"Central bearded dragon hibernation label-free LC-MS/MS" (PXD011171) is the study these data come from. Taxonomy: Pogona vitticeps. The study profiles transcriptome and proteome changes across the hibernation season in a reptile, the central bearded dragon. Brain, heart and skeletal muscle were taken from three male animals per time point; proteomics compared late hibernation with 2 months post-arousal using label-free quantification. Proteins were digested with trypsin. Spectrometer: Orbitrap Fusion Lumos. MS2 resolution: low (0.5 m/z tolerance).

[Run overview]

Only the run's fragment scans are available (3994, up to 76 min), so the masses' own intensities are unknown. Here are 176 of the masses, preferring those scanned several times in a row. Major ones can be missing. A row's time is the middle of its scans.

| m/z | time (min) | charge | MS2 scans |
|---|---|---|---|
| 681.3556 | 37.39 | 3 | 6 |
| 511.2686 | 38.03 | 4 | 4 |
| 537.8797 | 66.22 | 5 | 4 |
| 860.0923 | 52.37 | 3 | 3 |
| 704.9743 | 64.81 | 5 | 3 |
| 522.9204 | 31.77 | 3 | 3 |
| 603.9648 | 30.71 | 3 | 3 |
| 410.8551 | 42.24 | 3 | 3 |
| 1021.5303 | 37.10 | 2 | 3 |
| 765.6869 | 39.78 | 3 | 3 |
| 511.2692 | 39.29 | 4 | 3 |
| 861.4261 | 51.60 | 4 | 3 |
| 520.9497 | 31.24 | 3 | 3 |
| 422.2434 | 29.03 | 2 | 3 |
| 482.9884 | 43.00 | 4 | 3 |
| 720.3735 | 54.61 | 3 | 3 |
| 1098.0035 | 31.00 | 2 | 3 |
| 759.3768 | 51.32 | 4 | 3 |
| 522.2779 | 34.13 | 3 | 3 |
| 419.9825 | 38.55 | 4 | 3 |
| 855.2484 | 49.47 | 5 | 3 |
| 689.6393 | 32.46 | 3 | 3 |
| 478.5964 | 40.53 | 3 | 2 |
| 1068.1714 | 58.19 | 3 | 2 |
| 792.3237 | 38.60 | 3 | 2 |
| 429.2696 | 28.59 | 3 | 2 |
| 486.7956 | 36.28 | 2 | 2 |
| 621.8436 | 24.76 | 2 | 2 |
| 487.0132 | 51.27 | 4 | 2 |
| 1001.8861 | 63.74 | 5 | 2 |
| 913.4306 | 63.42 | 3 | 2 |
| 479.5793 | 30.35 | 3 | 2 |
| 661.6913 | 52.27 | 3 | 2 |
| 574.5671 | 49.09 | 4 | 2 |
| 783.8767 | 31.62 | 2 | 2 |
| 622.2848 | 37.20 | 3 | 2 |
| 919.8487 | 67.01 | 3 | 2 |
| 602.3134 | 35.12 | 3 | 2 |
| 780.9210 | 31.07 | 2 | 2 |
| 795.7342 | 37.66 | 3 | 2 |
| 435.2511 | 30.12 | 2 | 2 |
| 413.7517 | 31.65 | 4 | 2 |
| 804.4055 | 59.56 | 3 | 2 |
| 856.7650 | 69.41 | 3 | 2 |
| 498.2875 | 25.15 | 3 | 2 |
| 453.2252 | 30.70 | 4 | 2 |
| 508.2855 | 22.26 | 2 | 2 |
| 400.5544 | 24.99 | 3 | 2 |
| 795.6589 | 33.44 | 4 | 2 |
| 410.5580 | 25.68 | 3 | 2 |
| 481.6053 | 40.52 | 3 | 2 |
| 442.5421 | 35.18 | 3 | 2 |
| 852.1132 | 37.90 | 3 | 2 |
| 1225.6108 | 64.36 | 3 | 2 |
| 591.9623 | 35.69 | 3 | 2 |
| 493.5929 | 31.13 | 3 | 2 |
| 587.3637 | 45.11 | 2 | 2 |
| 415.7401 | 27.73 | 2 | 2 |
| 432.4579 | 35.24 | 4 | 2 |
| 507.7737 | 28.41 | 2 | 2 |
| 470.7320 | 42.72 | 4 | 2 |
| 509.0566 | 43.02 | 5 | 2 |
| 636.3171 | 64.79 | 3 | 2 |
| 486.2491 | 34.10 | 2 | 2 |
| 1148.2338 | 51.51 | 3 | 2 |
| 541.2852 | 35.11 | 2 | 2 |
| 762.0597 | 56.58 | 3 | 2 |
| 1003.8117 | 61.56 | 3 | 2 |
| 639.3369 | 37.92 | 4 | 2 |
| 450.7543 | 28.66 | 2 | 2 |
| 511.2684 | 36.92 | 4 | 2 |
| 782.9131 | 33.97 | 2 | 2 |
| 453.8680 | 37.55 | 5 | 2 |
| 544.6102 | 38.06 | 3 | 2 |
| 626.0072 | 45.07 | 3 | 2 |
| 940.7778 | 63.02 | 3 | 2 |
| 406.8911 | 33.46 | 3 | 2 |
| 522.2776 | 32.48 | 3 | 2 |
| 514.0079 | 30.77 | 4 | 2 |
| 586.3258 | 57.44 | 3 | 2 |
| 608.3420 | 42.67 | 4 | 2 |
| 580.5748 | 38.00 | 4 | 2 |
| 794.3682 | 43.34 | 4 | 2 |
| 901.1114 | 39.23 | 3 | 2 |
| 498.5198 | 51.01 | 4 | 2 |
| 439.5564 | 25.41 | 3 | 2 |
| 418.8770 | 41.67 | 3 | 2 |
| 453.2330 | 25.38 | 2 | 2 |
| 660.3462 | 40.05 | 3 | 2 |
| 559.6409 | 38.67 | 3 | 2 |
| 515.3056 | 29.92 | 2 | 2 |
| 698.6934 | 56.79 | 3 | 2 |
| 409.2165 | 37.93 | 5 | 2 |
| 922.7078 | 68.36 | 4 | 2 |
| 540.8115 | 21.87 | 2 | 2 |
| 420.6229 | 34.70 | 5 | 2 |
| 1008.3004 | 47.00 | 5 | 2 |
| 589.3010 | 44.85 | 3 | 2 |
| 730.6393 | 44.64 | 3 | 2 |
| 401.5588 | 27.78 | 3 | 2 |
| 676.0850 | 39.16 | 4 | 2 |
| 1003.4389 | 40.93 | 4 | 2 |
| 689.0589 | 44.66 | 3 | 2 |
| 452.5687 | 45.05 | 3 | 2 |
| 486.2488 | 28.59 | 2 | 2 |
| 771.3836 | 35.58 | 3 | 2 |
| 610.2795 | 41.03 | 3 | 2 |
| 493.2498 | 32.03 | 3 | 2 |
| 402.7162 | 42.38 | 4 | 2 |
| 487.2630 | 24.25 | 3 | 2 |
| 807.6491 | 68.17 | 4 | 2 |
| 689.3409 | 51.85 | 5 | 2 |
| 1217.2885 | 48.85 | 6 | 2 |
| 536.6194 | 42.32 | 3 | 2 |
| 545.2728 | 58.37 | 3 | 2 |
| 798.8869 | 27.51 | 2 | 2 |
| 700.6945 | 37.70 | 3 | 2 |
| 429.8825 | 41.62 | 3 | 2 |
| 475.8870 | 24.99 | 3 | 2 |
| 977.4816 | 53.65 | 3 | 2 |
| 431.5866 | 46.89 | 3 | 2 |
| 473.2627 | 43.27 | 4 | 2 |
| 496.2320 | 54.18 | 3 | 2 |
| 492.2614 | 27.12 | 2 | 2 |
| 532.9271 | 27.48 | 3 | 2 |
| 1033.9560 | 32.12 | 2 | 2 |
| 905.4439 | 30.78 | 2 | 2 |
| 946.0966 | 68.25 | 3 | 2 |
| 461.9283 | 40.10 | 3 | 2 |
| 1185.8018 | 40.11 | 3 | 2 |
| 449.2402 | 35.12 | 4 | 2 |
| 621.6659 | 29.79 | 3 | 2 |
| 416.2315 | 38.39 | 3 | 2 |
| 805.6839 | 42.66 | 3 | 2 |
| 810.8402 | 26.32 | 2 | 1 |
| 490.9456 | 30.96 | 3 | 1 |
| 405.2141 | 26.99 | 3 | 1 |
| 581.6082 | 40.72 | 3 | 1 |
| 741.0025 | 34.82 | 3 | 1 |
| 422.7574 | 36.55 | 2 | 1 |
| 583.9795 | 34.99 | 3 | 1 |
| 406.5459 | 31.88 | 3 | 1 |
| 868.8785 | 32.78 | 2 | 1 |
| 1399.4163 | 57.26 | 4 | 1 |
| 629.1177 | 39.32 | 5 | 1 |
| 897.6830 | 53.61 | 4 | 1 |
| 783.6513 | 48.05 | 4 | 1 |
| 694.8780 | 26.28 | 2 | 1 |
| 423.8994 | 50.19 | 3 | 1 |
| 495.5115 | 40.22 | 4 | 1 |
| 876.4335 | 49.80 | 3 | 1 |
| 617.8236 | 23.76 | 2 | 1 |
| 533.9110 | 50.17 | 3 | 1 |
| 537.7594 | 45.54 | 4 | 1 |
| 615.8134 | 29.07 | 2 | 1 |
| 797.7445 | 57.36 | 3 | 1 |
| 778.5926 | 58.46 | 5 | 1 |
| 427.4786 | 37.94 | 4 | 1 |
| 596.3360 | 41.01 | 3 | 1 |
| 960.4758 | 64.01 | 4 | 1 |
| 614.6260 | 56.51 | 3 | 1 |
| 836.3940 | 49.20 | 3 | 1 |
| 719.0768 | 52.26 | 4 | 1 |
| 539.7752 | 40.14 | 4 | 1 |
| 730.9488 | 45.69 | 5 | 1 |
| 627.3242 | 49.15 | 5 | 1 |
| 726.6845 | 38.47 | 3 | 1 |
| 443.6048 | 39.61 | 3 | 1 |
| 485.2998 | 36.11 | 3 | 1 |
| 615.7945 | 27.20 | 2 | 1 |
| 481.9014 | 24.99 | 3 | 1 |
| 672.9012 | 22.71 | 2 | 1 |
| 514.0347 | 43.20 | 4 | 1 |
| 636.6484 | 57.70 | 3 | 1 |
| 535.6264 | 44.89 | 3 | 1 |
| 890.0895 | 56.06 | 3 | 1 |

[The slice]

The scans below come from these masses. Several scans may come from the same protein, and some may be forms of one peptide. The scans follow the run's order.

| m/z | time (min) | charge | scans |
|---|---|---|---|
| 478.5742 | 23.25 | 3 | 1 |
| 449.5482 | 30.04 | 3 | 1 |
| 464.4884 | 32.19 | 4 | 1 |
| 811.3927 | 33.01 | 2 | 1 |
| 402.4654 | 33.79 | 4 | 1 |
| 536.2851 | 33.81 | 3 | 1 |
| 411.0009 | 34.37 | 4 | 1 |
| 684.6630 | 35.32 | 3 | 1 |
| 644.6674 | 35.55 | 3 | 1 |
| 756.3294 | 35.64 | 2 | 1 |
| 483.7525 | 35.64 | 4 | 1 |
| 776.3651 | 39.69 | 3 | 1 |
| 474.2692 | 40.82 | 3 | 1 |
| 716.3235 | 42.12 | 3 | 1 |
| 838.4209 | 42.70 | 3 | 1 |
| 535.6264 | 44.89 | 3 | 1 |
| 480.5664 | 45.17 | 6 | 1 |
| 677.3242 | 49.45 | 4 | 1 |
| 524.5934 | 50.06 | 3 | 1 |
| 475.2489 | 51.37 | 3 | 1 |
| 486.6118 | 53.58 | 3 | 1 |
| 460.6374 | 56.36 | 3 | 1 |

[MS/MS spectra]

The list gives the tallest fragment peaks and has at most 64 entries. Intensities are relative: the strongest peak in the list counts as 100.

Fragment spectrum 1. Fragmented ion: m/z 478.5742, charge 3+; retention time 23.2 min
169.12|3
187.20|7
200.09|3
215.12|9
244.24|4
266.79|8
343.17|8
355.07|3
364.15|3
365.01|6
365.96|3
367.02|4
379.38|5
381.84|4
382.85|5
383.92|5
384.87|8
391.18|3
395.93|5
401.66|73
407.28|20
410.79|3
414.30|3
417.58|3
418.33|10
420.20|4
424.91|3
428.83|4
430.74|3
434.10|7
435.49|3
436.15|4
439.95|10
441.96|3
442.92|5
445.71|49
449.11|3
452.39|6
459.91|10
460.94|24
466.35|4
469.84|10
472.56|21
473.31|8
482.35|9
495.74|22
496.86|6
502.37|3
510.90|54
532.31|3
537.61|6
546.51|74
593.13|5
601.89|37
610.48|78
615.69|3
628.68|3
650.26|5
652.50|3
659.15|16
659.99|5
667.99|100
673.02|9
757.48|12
Peptide candidates: {"VDQAGKSSENRSR": "99%"}
Matched peaks:
- a(2), 187.20
- b(2), 215.12
- y(4) 2+, 266.79
- b(3), 343.17
- y(11) 3+, 407.28
- b(4), 414.30
- y(3) or y(7) 2+, 418.33
- y(12) 3+, 445.71
- prec-H2O 3+, 472.56
- y(8) 2+, 482.35
- y(9) 2+, 510.90
- y(4), 532.31
- y(10) 2+, 546.51
- y(11) 2+, 610.48
- y(12) 2+, 667.99

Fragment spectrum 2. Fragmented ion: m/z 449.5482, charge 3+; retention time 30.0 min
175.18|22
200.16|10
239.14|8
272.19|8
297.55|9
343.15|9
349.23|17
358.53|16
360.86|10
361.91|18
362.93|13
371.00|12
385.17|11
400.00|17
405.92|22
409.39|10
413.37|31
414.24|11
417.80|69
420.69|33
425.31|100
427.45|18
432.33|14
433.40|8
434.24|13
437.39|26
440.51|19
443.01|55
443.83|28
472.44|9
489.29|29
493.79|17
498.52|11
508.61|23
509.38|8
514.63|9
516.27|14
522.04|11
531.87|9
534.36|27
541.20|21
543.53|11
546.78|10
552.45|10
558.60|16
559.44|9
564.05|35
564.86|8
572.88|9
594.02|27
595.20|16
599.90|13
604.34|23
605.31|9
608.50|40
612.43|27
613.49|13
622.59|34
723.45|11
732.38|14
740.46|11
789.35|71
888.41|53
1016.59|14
Peptide candidates: {"MAQKVGGADGC[Carbamidomethyl]PR": "99%"}
Matched peaks:
- y(1), 175.18
- y(2), 272.19
- b(9)-H2O 2+, 420.69
- y(3), 432.33
- y(4), 489.29
- y(11) 2+, 572.88
- y(5), 604.34
- y(5) isotope, 605.31
- y(12) 2+, 608.50
- y(7), 732.38
- y(8), 789.35
- y(9), 888.41
- y(10), 1016.59

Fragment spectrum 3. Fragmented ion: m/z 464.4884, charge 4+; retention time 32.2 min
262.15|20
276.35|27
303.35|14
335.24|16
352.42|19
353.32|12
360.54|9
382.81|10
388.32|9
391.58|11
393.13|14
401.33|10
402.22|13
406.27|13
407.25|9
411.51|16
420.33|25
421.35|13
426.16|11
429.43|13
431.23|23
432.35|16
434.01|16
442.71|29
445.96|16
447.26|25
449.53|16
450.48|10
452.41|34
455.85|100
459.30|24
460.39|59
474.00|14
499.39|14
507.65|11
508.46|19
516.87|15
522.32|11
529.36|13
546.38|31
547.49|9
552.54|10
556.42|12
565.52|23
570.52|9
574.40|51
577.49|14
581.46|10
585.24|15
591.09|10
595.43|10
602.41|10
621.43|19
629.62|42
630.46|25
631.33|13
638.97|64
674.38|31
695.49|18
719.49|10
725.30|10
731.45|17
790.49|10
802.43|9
Peptide candidates: {"SKHIIEDETKQNEQR": "99%"}
Matched peaks:
- y(2), 303.35
- y(7) 2+, 452.41
- prec-H2O 4+, 460.39
- y(8) 2+, 516.87
- y(4), 546.38
- y(4) isotope, 547.49
- y(9) 2+, 574.40
- y(10) 2+, 638.97
- y(5), 674.38
- y(11) 2+, 695.49
- y(6), 802.43

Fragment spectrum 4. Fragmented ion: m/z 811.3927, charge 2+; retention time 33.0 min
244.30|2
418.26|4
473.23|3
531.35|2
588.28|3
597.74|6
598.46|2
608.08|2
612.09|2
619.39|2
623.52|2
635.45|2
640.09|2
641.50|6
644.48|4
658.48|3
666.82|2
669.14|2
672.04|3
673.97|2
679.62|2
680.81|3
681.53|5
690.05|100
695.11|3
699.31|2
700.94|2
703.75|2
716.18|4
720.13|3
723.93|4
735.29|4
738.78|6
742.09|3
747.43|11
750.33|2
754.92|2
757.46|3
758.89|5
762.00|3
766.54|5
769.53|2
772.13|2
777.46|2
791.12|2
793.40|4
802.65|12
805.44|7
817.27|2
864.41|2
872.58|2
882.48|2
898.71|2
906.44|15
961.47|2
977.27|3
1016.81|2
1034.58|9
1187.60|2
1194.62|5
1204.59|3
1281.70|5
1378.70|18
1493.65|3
Peptide candidates: {"KDPSC[Carbamidomethyl]KTC[Carbamidomethyl]NISVGR": "99%"}
Matched peaks:
- b(2), 244.30
- y(4), 418.26
- y(5), 531.35
- b(5), 588.28
- y(10) 2+, 597.74
- y(11) 2+, 641.50
- y(12) 2+, 690.05
- b(6)-NH3, 699.31
- y(13) 2+, 747.43
- prec-H2O 2+, 802.65
- y(7), 805.44
- y(8), 906.44
- y(9), 1034.58
- b(10)-NH3, 1187.60
- y(10), 1194.62
- b(10), 1204.59
- y(11), 1281.70
- y(12), 1378.70
- y(13), 1493.65

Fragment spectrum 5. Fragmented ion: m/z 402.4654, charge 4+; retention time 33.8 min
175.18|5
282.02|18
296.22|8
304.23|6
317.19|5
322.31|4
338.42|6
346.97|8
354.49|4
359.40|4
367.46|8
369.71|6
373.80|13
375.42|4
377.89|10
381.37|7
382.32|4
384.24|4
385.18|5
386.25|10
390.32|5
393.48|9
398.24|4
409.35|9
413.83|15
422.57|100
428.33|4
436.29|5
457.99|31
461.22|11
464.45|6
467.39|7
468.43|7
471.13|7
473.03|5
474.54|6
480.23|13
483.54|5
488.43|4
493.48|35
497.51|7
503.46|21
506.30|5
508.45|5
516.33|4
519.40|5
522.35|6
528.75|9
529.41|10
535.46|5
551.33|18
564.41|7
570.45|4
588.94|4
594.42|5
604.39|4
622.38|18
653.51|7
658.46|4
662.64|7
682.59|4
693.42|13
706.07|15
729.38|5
Peptide candidates: {"SAHLAAAAAPAREASGR": "99%"}
Matched peaks:
- y(1), 175.18
- y(8) 3+, 282.02
- b(3), 296.22
- y(7) 2+ or b(9)-H2O 2+, 373.80
- y(4), 390.32
- b(4), 409.35
- y(8) 2+, 422.57
- y(9) 2+, 457.99
- b(5), 480.23
- y(10) 2+, 493.48
- y(11) 2+, 528.75
- b(6), 551.33
- b(7)-H2O, 604.39
- b(7), 622.38
- b(8), 693.42

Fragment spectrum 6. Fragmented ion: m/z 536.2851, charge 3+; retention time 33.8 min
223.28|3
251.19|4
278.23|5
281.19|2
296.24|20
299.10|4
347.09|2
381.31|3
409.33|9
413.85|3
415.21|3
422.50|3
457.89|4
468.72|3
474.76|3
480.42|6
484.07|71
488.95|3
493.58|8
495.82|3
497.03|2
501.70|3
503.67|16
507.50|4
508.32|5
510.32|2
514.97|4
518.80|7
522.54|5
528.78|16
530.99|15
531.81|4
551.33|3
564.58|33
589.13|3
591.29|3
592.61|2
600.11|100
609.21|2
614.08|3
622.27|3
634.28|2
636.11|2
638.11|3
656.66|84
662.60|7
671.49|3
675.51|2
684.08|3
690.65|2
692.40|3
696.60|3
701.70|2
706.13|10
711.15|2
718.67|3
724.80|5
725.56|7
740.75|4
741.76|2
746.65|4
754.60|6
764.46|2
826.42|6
The same neutral mass as scan 5, in a different charge state and at about the same time. Recurring here: scan 5's b(3), b(4), b(5), b(6), y(10) 2+ and y(11) 2+.
Peptide candidates: {"SAHLAAAAAPAREASGR": "99%"}
Matched peaks:
- b(3), 296.24
- b(4), 409.33
- b(5), 480.42
- y(15) 3+, 484.07
- y(10) 2+, 493.58
- y(11) 2+, 528.78
- b(6), 551.33
- y(12) 2+, 564.58
- y(13) 2+, 600.11
- y(14) 2+, 656.66
- b(9), 764.46

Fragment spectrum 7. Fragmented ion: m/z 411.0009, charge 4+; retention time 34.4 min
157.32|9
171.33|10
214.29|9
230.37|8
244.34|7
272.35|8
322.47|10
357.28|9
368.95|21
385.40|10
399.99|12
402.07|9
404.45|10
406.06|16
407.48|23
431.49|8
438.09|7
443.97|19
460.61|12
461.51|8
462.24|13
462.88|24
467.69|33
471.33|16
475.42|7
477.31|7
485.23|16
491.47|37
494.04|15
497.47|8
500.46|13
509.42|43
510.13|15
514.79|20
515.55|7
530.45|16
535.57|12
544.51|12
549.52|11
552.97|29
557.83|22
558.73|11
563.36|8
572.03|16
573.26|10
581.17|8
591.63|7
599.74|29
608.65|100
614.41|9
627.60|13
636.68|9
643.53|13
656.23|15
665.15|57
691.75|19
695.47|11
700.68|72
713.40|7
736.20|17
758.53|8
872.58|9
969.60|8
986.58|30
Peptide candidates: unknown

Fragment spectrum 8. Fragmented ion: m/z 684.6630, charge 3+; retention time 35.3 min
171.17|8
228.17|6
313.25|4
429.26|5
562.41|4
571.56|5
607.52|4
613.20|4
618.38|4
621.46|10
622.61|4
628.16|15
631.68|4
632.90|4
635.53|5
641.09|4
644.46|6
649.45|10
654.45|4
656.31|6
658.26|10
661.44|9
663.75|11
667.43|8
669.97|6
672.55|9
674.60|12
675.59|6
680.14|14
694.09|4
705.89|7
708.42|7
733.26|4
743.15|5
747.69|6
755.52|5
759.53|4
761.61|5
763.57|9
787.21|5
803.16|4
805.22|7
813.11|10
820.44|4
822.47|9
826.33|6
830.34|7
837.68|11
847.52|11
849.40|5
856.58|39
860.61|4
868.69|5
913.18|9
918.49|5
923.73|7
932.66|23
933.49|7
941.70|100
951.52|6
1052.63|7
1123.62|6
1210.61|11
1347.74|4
Peptide candidates: {"AVGLSNYHSATENSGSSSKR": "99%"}
Matched peaks:
- b(2), 171.17
- b(3), 228.17
- a(4), 313.25
- y(11) 2+, 562.41
- y(6), 621.46
- y(6) isotope, 622.61
- y(18) 3+, 628.16
- y(19) 3+, 661.44
- b(13)-H2O 2+, 663.75
- y(13) 2+, 674.60
- y(7), 708.42
- y(15) 2+, 813.11
- y(8), 822.47
- y(16)-H2O 2+, 847.52
- y(16) 2+, 856.58
- y(17) 2+, 913.18
- y(18)-H2O 2+, 932.66
- y(18) 2+, 941.70
- y(9), 951.52
- y(10), 1052.63
- y(11), 1123.62
- y(12), 1210.61
- y(13), 1347.74

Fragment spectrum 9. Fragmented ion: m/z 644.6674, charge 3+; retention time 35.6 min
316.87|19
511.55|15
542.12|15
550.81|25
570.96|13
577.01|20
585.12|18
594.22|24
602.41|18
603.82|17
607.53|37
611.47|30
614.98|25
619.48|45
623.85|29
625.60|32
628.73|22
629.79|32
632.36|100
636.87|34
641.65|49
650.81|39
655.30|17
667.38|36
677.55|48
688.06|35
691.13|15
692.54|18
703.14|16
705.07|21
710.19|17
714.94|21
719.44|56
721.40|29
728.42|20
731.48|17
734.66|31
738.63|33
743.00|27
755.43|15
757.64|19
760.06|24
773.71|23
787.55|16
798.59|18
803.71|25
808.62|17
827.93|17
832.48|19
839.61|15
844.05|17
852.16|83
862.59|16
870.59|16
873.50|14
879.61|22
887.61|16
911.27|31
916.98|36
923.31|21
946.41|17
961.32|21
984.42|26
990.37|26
Peptide candidates: {"TKSNRLQASNLSPSDSAR": "99%"}
Matched peaks:
- b(10) 2+, 550.81
- b(11) 2+, 607.53
- y(6), 632.36
- b(12) 2+, 650.81
- y(7), 719.44
- y(15) 2+, 808.62
- y(8), 832.48
- b(16) 2+, 844.05
- y(16) 2+, 852.16
- b(17) 2+, 879.61
- y(9), 946.41

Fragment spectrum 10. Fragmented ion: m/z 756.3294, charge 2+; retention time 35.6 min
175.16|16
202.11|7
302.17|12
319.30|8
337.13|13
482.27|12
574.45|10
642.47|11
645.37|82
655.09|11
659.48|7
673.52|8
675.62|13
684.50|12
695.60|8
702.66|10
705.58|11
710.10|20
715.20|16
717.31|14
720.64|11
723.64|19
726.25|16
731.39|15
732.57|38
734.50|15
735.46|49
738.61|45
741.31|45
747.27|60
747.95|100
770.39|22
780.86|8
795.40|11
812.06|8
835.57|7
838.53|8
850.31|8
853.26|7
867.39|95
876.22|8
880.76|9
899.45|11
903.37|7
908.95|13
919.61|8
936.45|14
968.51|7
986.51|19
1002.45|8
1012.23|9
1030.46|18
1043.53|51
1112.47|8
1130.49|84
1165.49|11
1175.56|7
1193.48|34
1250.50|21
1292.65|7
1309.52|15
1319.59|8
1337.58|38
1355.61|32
Peptide candidates: {"SGGYSGSRDYYGSR": "99%"}
Matched peaks:
- y(1), 175.16
- b(3), 202.11
- y(3)-NH3, 302.17
- y(3), 319.30
- a(4), 337.13
- y(4), 482.27
- y(10) 2+, 574.45
- y(5), 645.37
- y(12) 2+, 684.50
- prec-H2O 2+, 747.27
- b(9)-NH3, 850.31
- b(9), 867.39
- y(7)-NH3, 899.45
- y(8)-NH3, 986.51
- a(10), 1002.45
- b(10), 1030.46
- y(9)-NH3, 1043.53
- y(10)-NH3, 1130.49
- a(11), 1165.49
- b(11)-H2O, 1175.56
- b(11), 1193.48
- b(12), 1250.50
- y(11)-H2O, 1292.65
- b(13)-H2O, 1319.59
- b(13), 1337.58

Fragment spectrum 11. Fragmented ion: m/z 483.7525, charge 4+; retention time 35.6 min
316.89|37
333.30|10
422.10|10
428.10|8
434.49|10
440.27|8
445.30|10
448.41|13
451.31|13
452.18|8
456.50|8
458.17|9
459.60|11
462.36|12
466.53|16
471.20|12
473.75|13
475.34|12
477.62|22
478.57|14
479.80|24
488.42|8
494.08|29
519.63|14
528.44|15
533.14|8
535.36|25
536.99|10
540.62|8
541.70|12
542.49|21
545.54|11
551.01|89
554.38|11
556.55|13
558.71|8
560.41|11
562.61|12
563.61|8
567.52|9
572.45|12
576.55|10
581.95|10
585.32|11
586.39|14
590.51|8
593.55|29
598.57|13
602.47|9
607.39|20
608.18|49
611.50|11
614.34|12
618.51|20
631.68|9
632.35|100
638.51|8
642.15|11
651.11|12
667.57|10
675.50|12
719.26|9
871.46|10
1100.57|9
The same neutral mass as scan 9, at another charge and at about the same time. Recurring here: that scan's b(10) 2+, b(11) 2+, b(12) 2+, y(6) and y(7).
Peptide candidates: {"TKSNRLQASNLSPSDSAR": "99%"}
Matched peaks:
- y(6) 2+, 316.89
- y(3), 333.30
- y(4), 448.41
- y(9) 2+, 473.75
- b(9) 2+, 494.08
- y(5), 535.36
- b(10) 2+, 551.01
- b(11) 2+, 607.39
- y(6)-H2O, 614.34
- y(6), 632.35
- b(12) 2+, 651.11
- y(7), 719.26
- b(10), 1100.57

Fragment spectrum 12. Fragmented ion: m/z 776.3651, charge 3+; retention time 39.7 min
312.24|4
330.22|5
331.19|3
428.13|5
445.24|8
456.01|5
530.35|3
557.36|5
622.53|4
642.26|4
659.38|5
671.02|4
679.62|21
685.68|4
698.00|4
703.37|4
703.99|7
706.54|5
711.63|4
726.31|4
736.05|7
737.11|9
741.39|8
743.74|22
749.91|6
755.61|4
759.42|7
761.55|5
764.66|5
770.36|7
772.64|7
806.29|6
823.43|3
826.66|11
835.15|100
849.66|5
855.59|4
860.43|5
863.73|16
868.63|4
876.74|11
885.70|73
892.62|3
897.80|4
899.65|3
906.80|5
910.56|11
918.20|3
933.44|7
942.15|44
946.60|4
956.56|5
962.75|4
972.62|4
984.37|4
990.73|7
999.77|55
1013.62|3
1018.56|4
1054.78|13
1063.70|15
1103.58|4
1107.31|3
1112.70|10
Peptide candidates: {"NSQDITPVDNSMDSNIHQRR": "99%"}
Matched peaks:
- b(3), 330.22
- b(4), 445.24
- b(6), 659.38
- y(11) 2+, 679.62
- y(12) 2+, 737.11
- b(14)-H2O 2+, 743.74
- y(6), 823.43
- y(14) 2+, 835.15
- y(15)-H2O 2+ or y(15)-NH3 2+, 876.74
- y(15) 2+, 885.70
- y(7), 910.56
- y(16) 2+, 942.15
- y(17) 2+, 999.77
- y(18)-H2O 2+, 1054.78
- y(18) 2+, 1063.70

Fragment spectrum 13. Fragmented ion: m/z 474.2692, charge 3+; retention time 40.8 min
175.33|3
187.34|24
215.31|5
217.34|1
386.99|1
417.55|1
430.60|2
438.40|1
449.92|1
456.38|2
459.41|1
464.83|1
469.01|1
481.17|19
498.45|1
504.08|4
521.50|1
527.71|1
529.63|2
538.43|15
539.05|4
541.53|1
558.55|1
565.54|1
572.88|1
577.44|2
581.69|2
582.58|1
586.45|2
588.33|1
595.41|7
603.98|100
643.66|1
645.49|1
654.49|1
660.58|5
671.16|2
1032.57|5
Peptide candidates: {"TIMDTSTIVRKR": "99%"}
Matched peaks:
- y(1), 175.33
- a(2), 187.34
- b(2), 215.31
- y(7) 2+, 430.60
- y(8) 2+, 481.17
- y(9)-H2O 2+, 529.63
- y(9) 2+, 538.43
- y(10) 2+, 603.98
- y(11) 2+, 660.58

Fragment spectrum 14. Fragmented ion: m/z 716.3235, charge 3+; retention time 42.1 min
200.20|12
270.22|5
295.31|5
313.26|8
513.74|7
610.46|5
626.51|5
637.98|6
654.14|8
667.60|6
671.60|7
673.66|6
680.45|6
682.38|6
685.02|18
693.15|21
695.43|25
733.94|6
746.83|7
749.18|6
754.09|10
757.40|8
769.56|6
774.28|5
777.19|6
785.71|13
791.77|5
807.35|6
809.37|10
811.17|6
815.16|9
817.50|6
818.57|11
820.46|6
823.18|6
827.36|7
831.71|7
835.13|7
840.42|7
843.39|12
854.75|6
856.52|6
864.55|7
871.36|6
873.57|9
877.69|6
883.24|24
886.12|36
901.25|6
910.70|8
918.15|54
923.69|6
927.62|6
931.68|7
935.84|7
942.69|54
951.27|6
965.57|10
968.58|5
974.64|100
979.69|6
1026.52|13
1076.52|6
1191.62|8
Peptide candidates: {"AKLAEQAERYDDM[Oxidation]ATC[Carbamidomethyl]MK": "80%", "AKLAEQAERYDDMATC[Carbamidomethyl]M[Oxidation]K": "20%"}
Same sequence; the site is what is uncertain.
Matched peaks (top candidate):
- b(2), 200.20
- b(3)-H2O, 295.31
- b(3), 313.26
- y(5), 610.46
- b(7)-NH3, 695.43
- y(12) 2+, 754.09
- y(6), 757.40
- b(13) 2+, 769.56
- y(14)-H2O 2+, 873.57
- y(15) 2+, 918.15
- y(16)-H2O 2+, 965.57
- y(16) 2+, 974.64

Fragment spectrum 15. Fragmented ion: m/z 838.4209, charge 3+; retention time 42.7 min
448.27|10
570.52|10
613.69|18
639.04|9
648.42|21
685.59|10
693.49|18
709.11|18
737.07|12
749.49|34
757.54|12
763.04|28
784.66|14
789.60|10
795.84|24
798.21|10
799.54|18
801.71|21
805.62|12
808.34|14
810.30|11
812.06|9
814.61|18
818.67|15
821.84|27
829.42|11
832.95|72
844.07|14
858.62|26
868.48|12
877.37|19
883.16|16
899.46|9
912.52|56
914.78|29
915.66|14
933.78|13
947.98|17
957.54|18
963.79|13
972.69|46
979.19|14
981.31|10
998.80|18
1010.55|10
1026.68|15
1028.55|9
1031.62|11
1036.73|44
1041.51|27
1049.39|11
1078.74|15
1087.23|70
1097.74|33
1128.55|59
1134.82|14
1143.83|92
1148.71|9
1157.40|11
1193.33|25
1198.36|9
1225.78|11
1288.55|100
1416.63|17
Peptide candidates: no peptide assigned

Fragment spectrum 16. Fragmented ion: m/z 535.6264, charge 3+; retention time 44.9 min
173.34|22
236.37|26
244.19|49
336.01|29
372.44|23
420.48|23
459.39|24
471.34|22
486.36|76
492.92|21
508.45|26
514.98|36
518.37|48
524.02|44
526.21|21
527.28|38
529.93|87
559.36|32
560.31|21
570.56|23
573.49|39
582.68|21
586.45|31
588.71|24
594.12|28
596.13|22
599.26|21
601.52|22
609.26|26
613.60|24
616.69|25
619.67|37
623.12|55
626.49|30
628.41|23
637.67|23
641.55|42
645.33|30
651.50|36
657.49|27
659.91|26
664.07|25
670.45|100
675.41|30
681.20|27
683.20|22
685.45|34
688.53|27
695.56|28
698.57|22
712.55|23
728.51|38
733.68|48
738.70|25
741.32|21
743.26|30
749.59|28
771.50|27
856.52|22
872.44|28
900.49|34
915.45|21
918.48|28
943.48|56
Peptide candidates: {"QSTFIKETPSPTLR": "99%"}
Matched peaks:
- y(6) 2+, 336.01
- b(8)-H2O 2+, 459.39
- y(4), 486.36
- y(9) 2+, 514.98
- prec-H2O 3+, 529.93
- b(5)-H2O, 559.36
- y(5), 573.49
- b(11) 2+, 609.26
- y(11) 2+, 645.33
- y(6), 670.45
- y(12) 2+, 695.56
- y(7), 771.50
- y(8), 900.49

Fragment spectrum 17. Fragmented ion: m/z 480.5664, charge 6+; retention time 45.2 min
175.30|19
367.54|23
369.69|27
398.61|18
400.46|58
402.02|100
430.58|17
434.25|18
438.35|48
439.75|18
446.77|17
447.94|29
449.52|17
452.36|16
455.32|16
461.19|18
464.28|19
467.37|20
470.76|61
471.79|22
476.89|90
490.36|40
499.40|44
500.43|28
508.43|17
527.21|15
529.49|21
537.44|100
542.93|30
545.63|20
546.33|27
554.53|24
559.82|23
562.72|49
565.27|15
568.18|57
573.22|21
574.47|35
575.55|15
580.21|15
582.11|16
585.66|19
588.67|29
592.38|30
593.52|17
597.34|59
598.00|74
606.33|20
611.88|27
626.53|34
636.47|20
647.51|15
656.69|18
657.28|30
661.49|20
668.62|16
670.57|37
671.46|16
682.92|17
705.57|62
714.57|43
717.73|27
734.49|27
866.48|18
Peptide candidates: {"HGGM[Oxidation]RDLHESGFSLSGSQIDDHVPKR": "98%"}
Matched peaks:
- y(1), 175.30
- y(3), 400.46
- b(13) 3+, 476.89
- y(4), 499.40
- b(16) 3+ or y(15) 3+, 562.72
- b(11) 2+, 597.34
- y(11) 2+, 626.53
- y(5), 636.47
- b(13)-H2O 2+, 705.57
- b(13) 2+, 714.57
- y(7), 866.48

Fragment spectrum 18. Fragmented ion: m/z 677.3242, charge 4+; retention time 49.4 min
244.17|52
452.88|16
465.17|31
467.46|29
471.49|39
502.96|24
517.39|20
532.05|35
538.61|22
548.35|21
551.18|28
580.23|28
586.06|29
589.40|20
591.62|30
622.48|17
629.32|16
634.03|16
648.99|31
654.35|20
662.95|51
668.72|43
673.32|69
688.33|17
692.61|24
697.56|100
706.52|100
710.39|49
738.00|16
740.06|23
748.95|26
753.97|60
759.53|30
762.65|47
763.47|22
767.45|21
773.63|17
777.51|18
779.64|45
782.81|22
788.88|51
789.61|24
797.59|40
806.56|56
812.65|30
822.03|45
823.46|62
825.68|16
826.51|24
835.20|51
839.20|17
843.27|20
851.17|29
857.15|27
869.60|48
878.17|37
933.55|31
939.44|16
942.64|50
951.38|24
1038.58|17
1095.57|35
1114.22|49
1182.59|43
Peptide candidates: {"HGGMRDLHESGFSLSGSQIDDHVPK": "99%"}
Matched peaks:
- y(2), 244.17
- b(8) 2+, 452.88
- b(13) 3+, 471.49
- b(9) 2+, 517.39
- y(10) 2+, 548.35
- b(17) 3+, 586.06
- b(11) 2+, 589.40
- b(12) 2+, 662.95
- b(13) 2+, 706.52
- y(6), 710.39
- b(7), 767.45
- b(22) 3+, 788.88
- b(15) 2+, 806.56
- b(23) 3+, 822.03
- y(7), 823.46
- b(16) 2+, 835.20
- y(24) 3+, 857.15
- b(17)-H2O 2+, 869.60
- b(18) 2+, 942.64
- y(8), 951.38
- y(9), 1038.58
- y(10), 1095.57
- b(21) 2+, 1114.22
- y(11), 1182.59

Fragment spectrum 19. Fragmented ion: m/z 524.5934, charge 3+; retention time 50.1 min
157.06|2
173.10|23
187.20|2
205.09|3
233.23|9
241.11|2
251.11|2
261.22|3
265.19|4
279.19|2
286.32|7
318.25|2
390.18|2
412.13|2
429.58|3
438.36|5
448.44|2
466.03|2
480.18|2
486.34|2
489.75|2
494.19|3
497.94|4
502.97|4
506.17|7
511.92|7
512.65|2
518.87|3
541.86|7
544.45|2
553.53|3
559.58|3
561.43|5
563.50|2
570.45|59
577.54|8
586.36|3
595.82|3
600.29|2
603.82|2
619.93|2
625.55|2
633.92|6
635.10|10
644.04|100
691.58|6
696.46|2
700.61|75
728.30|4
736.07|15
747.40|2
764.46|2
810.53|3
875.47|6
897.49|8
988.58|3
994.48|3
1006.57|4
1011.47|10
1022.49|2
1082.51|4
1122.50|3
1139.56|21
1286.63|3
Peptide candidates: {"TALFGANSNRKFMD": "99%"}
Matched peaks:
- b(2), 173.10
- y(2), 265.19
- b(3), 286.32
- y(8) 2+, 506.17
- y(9) 2+, 541.86
- y(10) 2+, 570.45
- y(11)-H2O 2+, 635.10
- y(11) 2+, 644.04
- y(12) 2+, 700.61
- y(13) 2+, 736.07
- y(6), 810.53
- y(7), 897.49
- y(8)-NH3, 994.48
- y(8), 1011.47
- y(9), 1082.51
- y(10)-NH3, 1122.50
- y(10), 1139.56
- y(11), 1286.63

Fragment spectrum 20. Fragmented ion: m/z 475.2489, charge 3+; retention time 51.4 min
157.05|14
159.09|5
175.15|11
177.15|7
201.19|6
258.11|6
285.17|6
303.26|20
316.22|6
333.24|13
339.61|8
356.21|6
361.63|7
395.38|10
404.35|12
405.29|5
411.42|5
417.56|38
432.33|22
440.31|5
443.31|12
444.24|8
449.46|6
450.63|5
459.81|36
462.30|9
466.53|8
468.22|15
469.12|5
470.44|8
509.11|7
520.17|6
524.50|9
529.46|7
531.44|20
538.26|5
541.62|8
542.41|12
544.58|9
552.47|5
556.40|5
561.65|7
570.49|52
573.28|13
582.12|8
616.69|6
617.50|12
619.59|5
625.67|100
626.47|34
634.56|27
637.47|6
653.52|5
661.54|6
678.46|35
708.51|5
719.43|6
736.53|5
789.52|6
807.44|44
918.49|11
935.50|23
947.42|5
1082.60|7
Peptide candidates: {"GVQGFQEFVEKR": "99%"}
Matched peaks:
- b(2), 157.05
- y(1), 175.15
- b(3), 285.17
- y(2), 303.26
- y(6)-H2O 2+, 395.38
- y(6) 2+, 404.35
- y(3), 432.33
- y(7) 2+, 468.22
- y(4), 531.44
- y(9) 2+, 570.49
- b(11) 2+, 625.67
- y(10) 2+, 634.56
- y(5), 678.46
- y(6)-H2O, 789.52
- y(6), 807.44
- y(7)-NH3, 918.49
- y(7), 935.50
- y(8), 1082.60

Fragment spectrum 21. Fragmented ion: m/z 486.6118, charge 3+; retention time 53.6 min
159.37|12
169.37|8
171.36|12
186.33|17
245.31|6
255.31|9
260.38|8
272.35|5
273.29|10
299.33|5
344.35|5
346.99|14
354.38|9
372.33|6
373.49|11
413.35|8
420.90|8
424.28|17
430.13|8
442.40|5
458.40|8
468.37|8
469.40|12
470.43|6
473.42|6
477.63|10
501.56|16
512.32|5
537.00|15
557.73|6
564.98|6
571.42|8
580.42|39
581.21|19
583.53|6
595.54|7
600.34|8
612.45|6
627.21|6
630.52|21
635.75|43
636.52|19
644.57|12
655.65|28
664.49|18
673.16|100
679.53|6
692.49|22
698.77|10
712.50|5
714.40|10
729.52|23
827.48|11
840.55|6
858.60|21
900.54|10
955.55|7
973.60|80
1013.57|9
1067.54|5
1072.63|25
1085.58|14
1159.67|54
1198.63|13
Peptide candidates: {"FKAGGGNILVATPGR": "60%", "anything else": "40%"}
Matched peaks:
- b(8) 2+, 373.49
- y(4)-NH3, 413.35
- b(9)-H2O 2+, 420.90
- y(5), 501.56
- y(6), 600.34
- b(9)-H2O, 840.55
- b(9), 858.60

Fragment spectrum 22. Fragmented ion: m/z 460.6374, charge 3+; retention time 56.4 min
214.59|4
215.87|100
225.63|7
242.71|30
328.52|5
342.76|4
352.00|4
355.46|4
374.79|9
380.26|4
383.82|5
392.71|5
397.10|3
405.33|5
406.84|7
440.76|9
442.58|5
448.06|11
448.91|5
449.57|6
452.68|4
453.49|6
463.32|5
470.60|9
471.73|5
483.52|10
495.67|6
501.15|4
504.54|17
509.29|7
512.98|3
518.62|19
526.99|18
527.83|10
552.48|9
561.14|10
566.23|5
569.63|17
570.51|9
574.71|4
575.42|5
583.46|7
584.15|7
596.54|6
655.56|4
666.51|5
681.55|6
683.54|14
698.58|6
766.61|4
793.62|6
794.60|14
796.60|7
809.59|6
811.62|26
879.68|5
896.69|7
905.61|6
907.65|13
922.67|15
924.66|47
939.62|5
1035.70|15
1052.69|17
Peptide candidates: {"IQKLSKIIQLPV": "98%"}
Matched peaks:
- y(8) 2+, 449.57
- b(4), 483.52
- b(9) 2+, 526.99
- b(5)-H2O or y(5)-NH3, 552.48
- y(10)-H2O 2+, 561.14
- y(5), 569.63
- b(10) 2+, 583.46
- b(6), 698.58
- b(7)-NH3, 794.60
- b(7), 811.62
- b(8)-NH3, 907.65
- b(8), 924.66
- b(9)-NH3, 1035.70
- b(9), 1052.69

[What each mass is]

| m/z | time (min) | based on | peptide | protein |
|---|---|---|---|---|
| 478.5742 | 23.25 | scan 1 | VDQAGKSSENRSR | CIRBP |
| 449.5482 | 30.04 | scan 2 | MAQKVGGADGC[Carbamidomethyl]PR | CSRP1 |
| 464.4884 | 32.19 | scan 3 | SKHIIEDETKQNEQR | APC |
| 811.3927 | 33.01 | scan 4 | KDPSC[Carbamidomethyl]KTC[Carbamidomethyl]NISVGR | PHYHIPL |
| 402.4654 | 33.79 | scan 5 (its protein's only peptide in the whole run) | SAHLAAAAAPAREASGR | SDHB (rests on one peptide) |
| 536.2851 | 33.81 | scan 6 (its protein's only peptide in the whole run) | SAHLAAAAAPAREASGR | SDHB (rests on one peptide) |
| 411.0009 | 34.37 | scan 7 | unknown | - |
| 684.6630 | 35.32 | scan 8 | AVGLSNYHSATENSGSSSKR | APC |
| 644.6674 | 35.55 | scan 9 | TKSNRLQASNLSPSDSAR | APC |
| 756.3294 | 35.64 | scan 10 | SGGYSGSRDYYGSR | CIRBP |
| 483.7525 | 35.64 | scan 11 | TKSNRLQASNLSPSDSAR | APC |
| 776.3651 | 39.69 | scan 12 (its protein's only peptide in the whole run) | NSQDITPVDNSMDSNIHQRR | NEO1 (rests on one peptide) |
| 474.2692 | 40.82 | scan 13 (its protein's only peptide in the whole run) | TIMDTSTIVRKR | STRN (rests on one peptide) |
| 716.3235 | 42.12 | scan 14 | AKLAEQAERYDDM[Oxidation]ATC[Carbamidomethyl]MK (site uncertain) | YWHAQ |
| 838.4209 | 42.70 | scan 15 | unknown | - |
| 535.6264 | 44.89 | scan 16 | QSTFIKETPSPTLR | APC |
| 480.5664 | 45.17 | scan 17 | HGGM[Oxidation]RDLHESGFSLSGSQIDDHVPKR | DPYSL5 |
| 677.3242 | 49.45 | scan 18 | HGGMRDLHESGFSLSGSQIDDHVPK | DPYSL5 |
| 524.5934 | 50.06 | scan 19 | TALFGANSNRKFMD | ATP6V1E1 |
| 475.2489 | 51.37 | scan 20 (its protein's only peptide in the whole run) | GVQGFQEFVEKR | FAM120C (rests on one peptide) |
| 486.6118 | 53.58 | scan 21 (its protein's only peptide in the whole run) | FKAGGGNILVATPGR (uncertain) | DDX55, if the peptide is right (rests on one peptide) |
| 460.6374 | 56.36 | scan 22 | IQKLSKIIQLPV | ATP5PO |

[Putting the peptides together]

- Scans 1 and 10: 2 peptides of Cold-inducible RNA-binding protein (CIRBP, A0A6J0TMW4). These scans cover residues 79-91 and 134-147 of its 173 residues.
- Scans 3, 8, 9, 11 and 16: 4 peptides of Adenomatous polyposis coli protein (APC, A0A6J0SLG9). These scans cover residues 858-877, 1051-1065, 1331-1348 and 2439-2452 of its 2843 residues.
- Scans 17 and 18: 2 peptides of Dihydropyrimidinase-related protein 5 isoform X1 (DPYSL5, A0ABM5F8S4). These scans cover residues 526-551 of its 568 residues.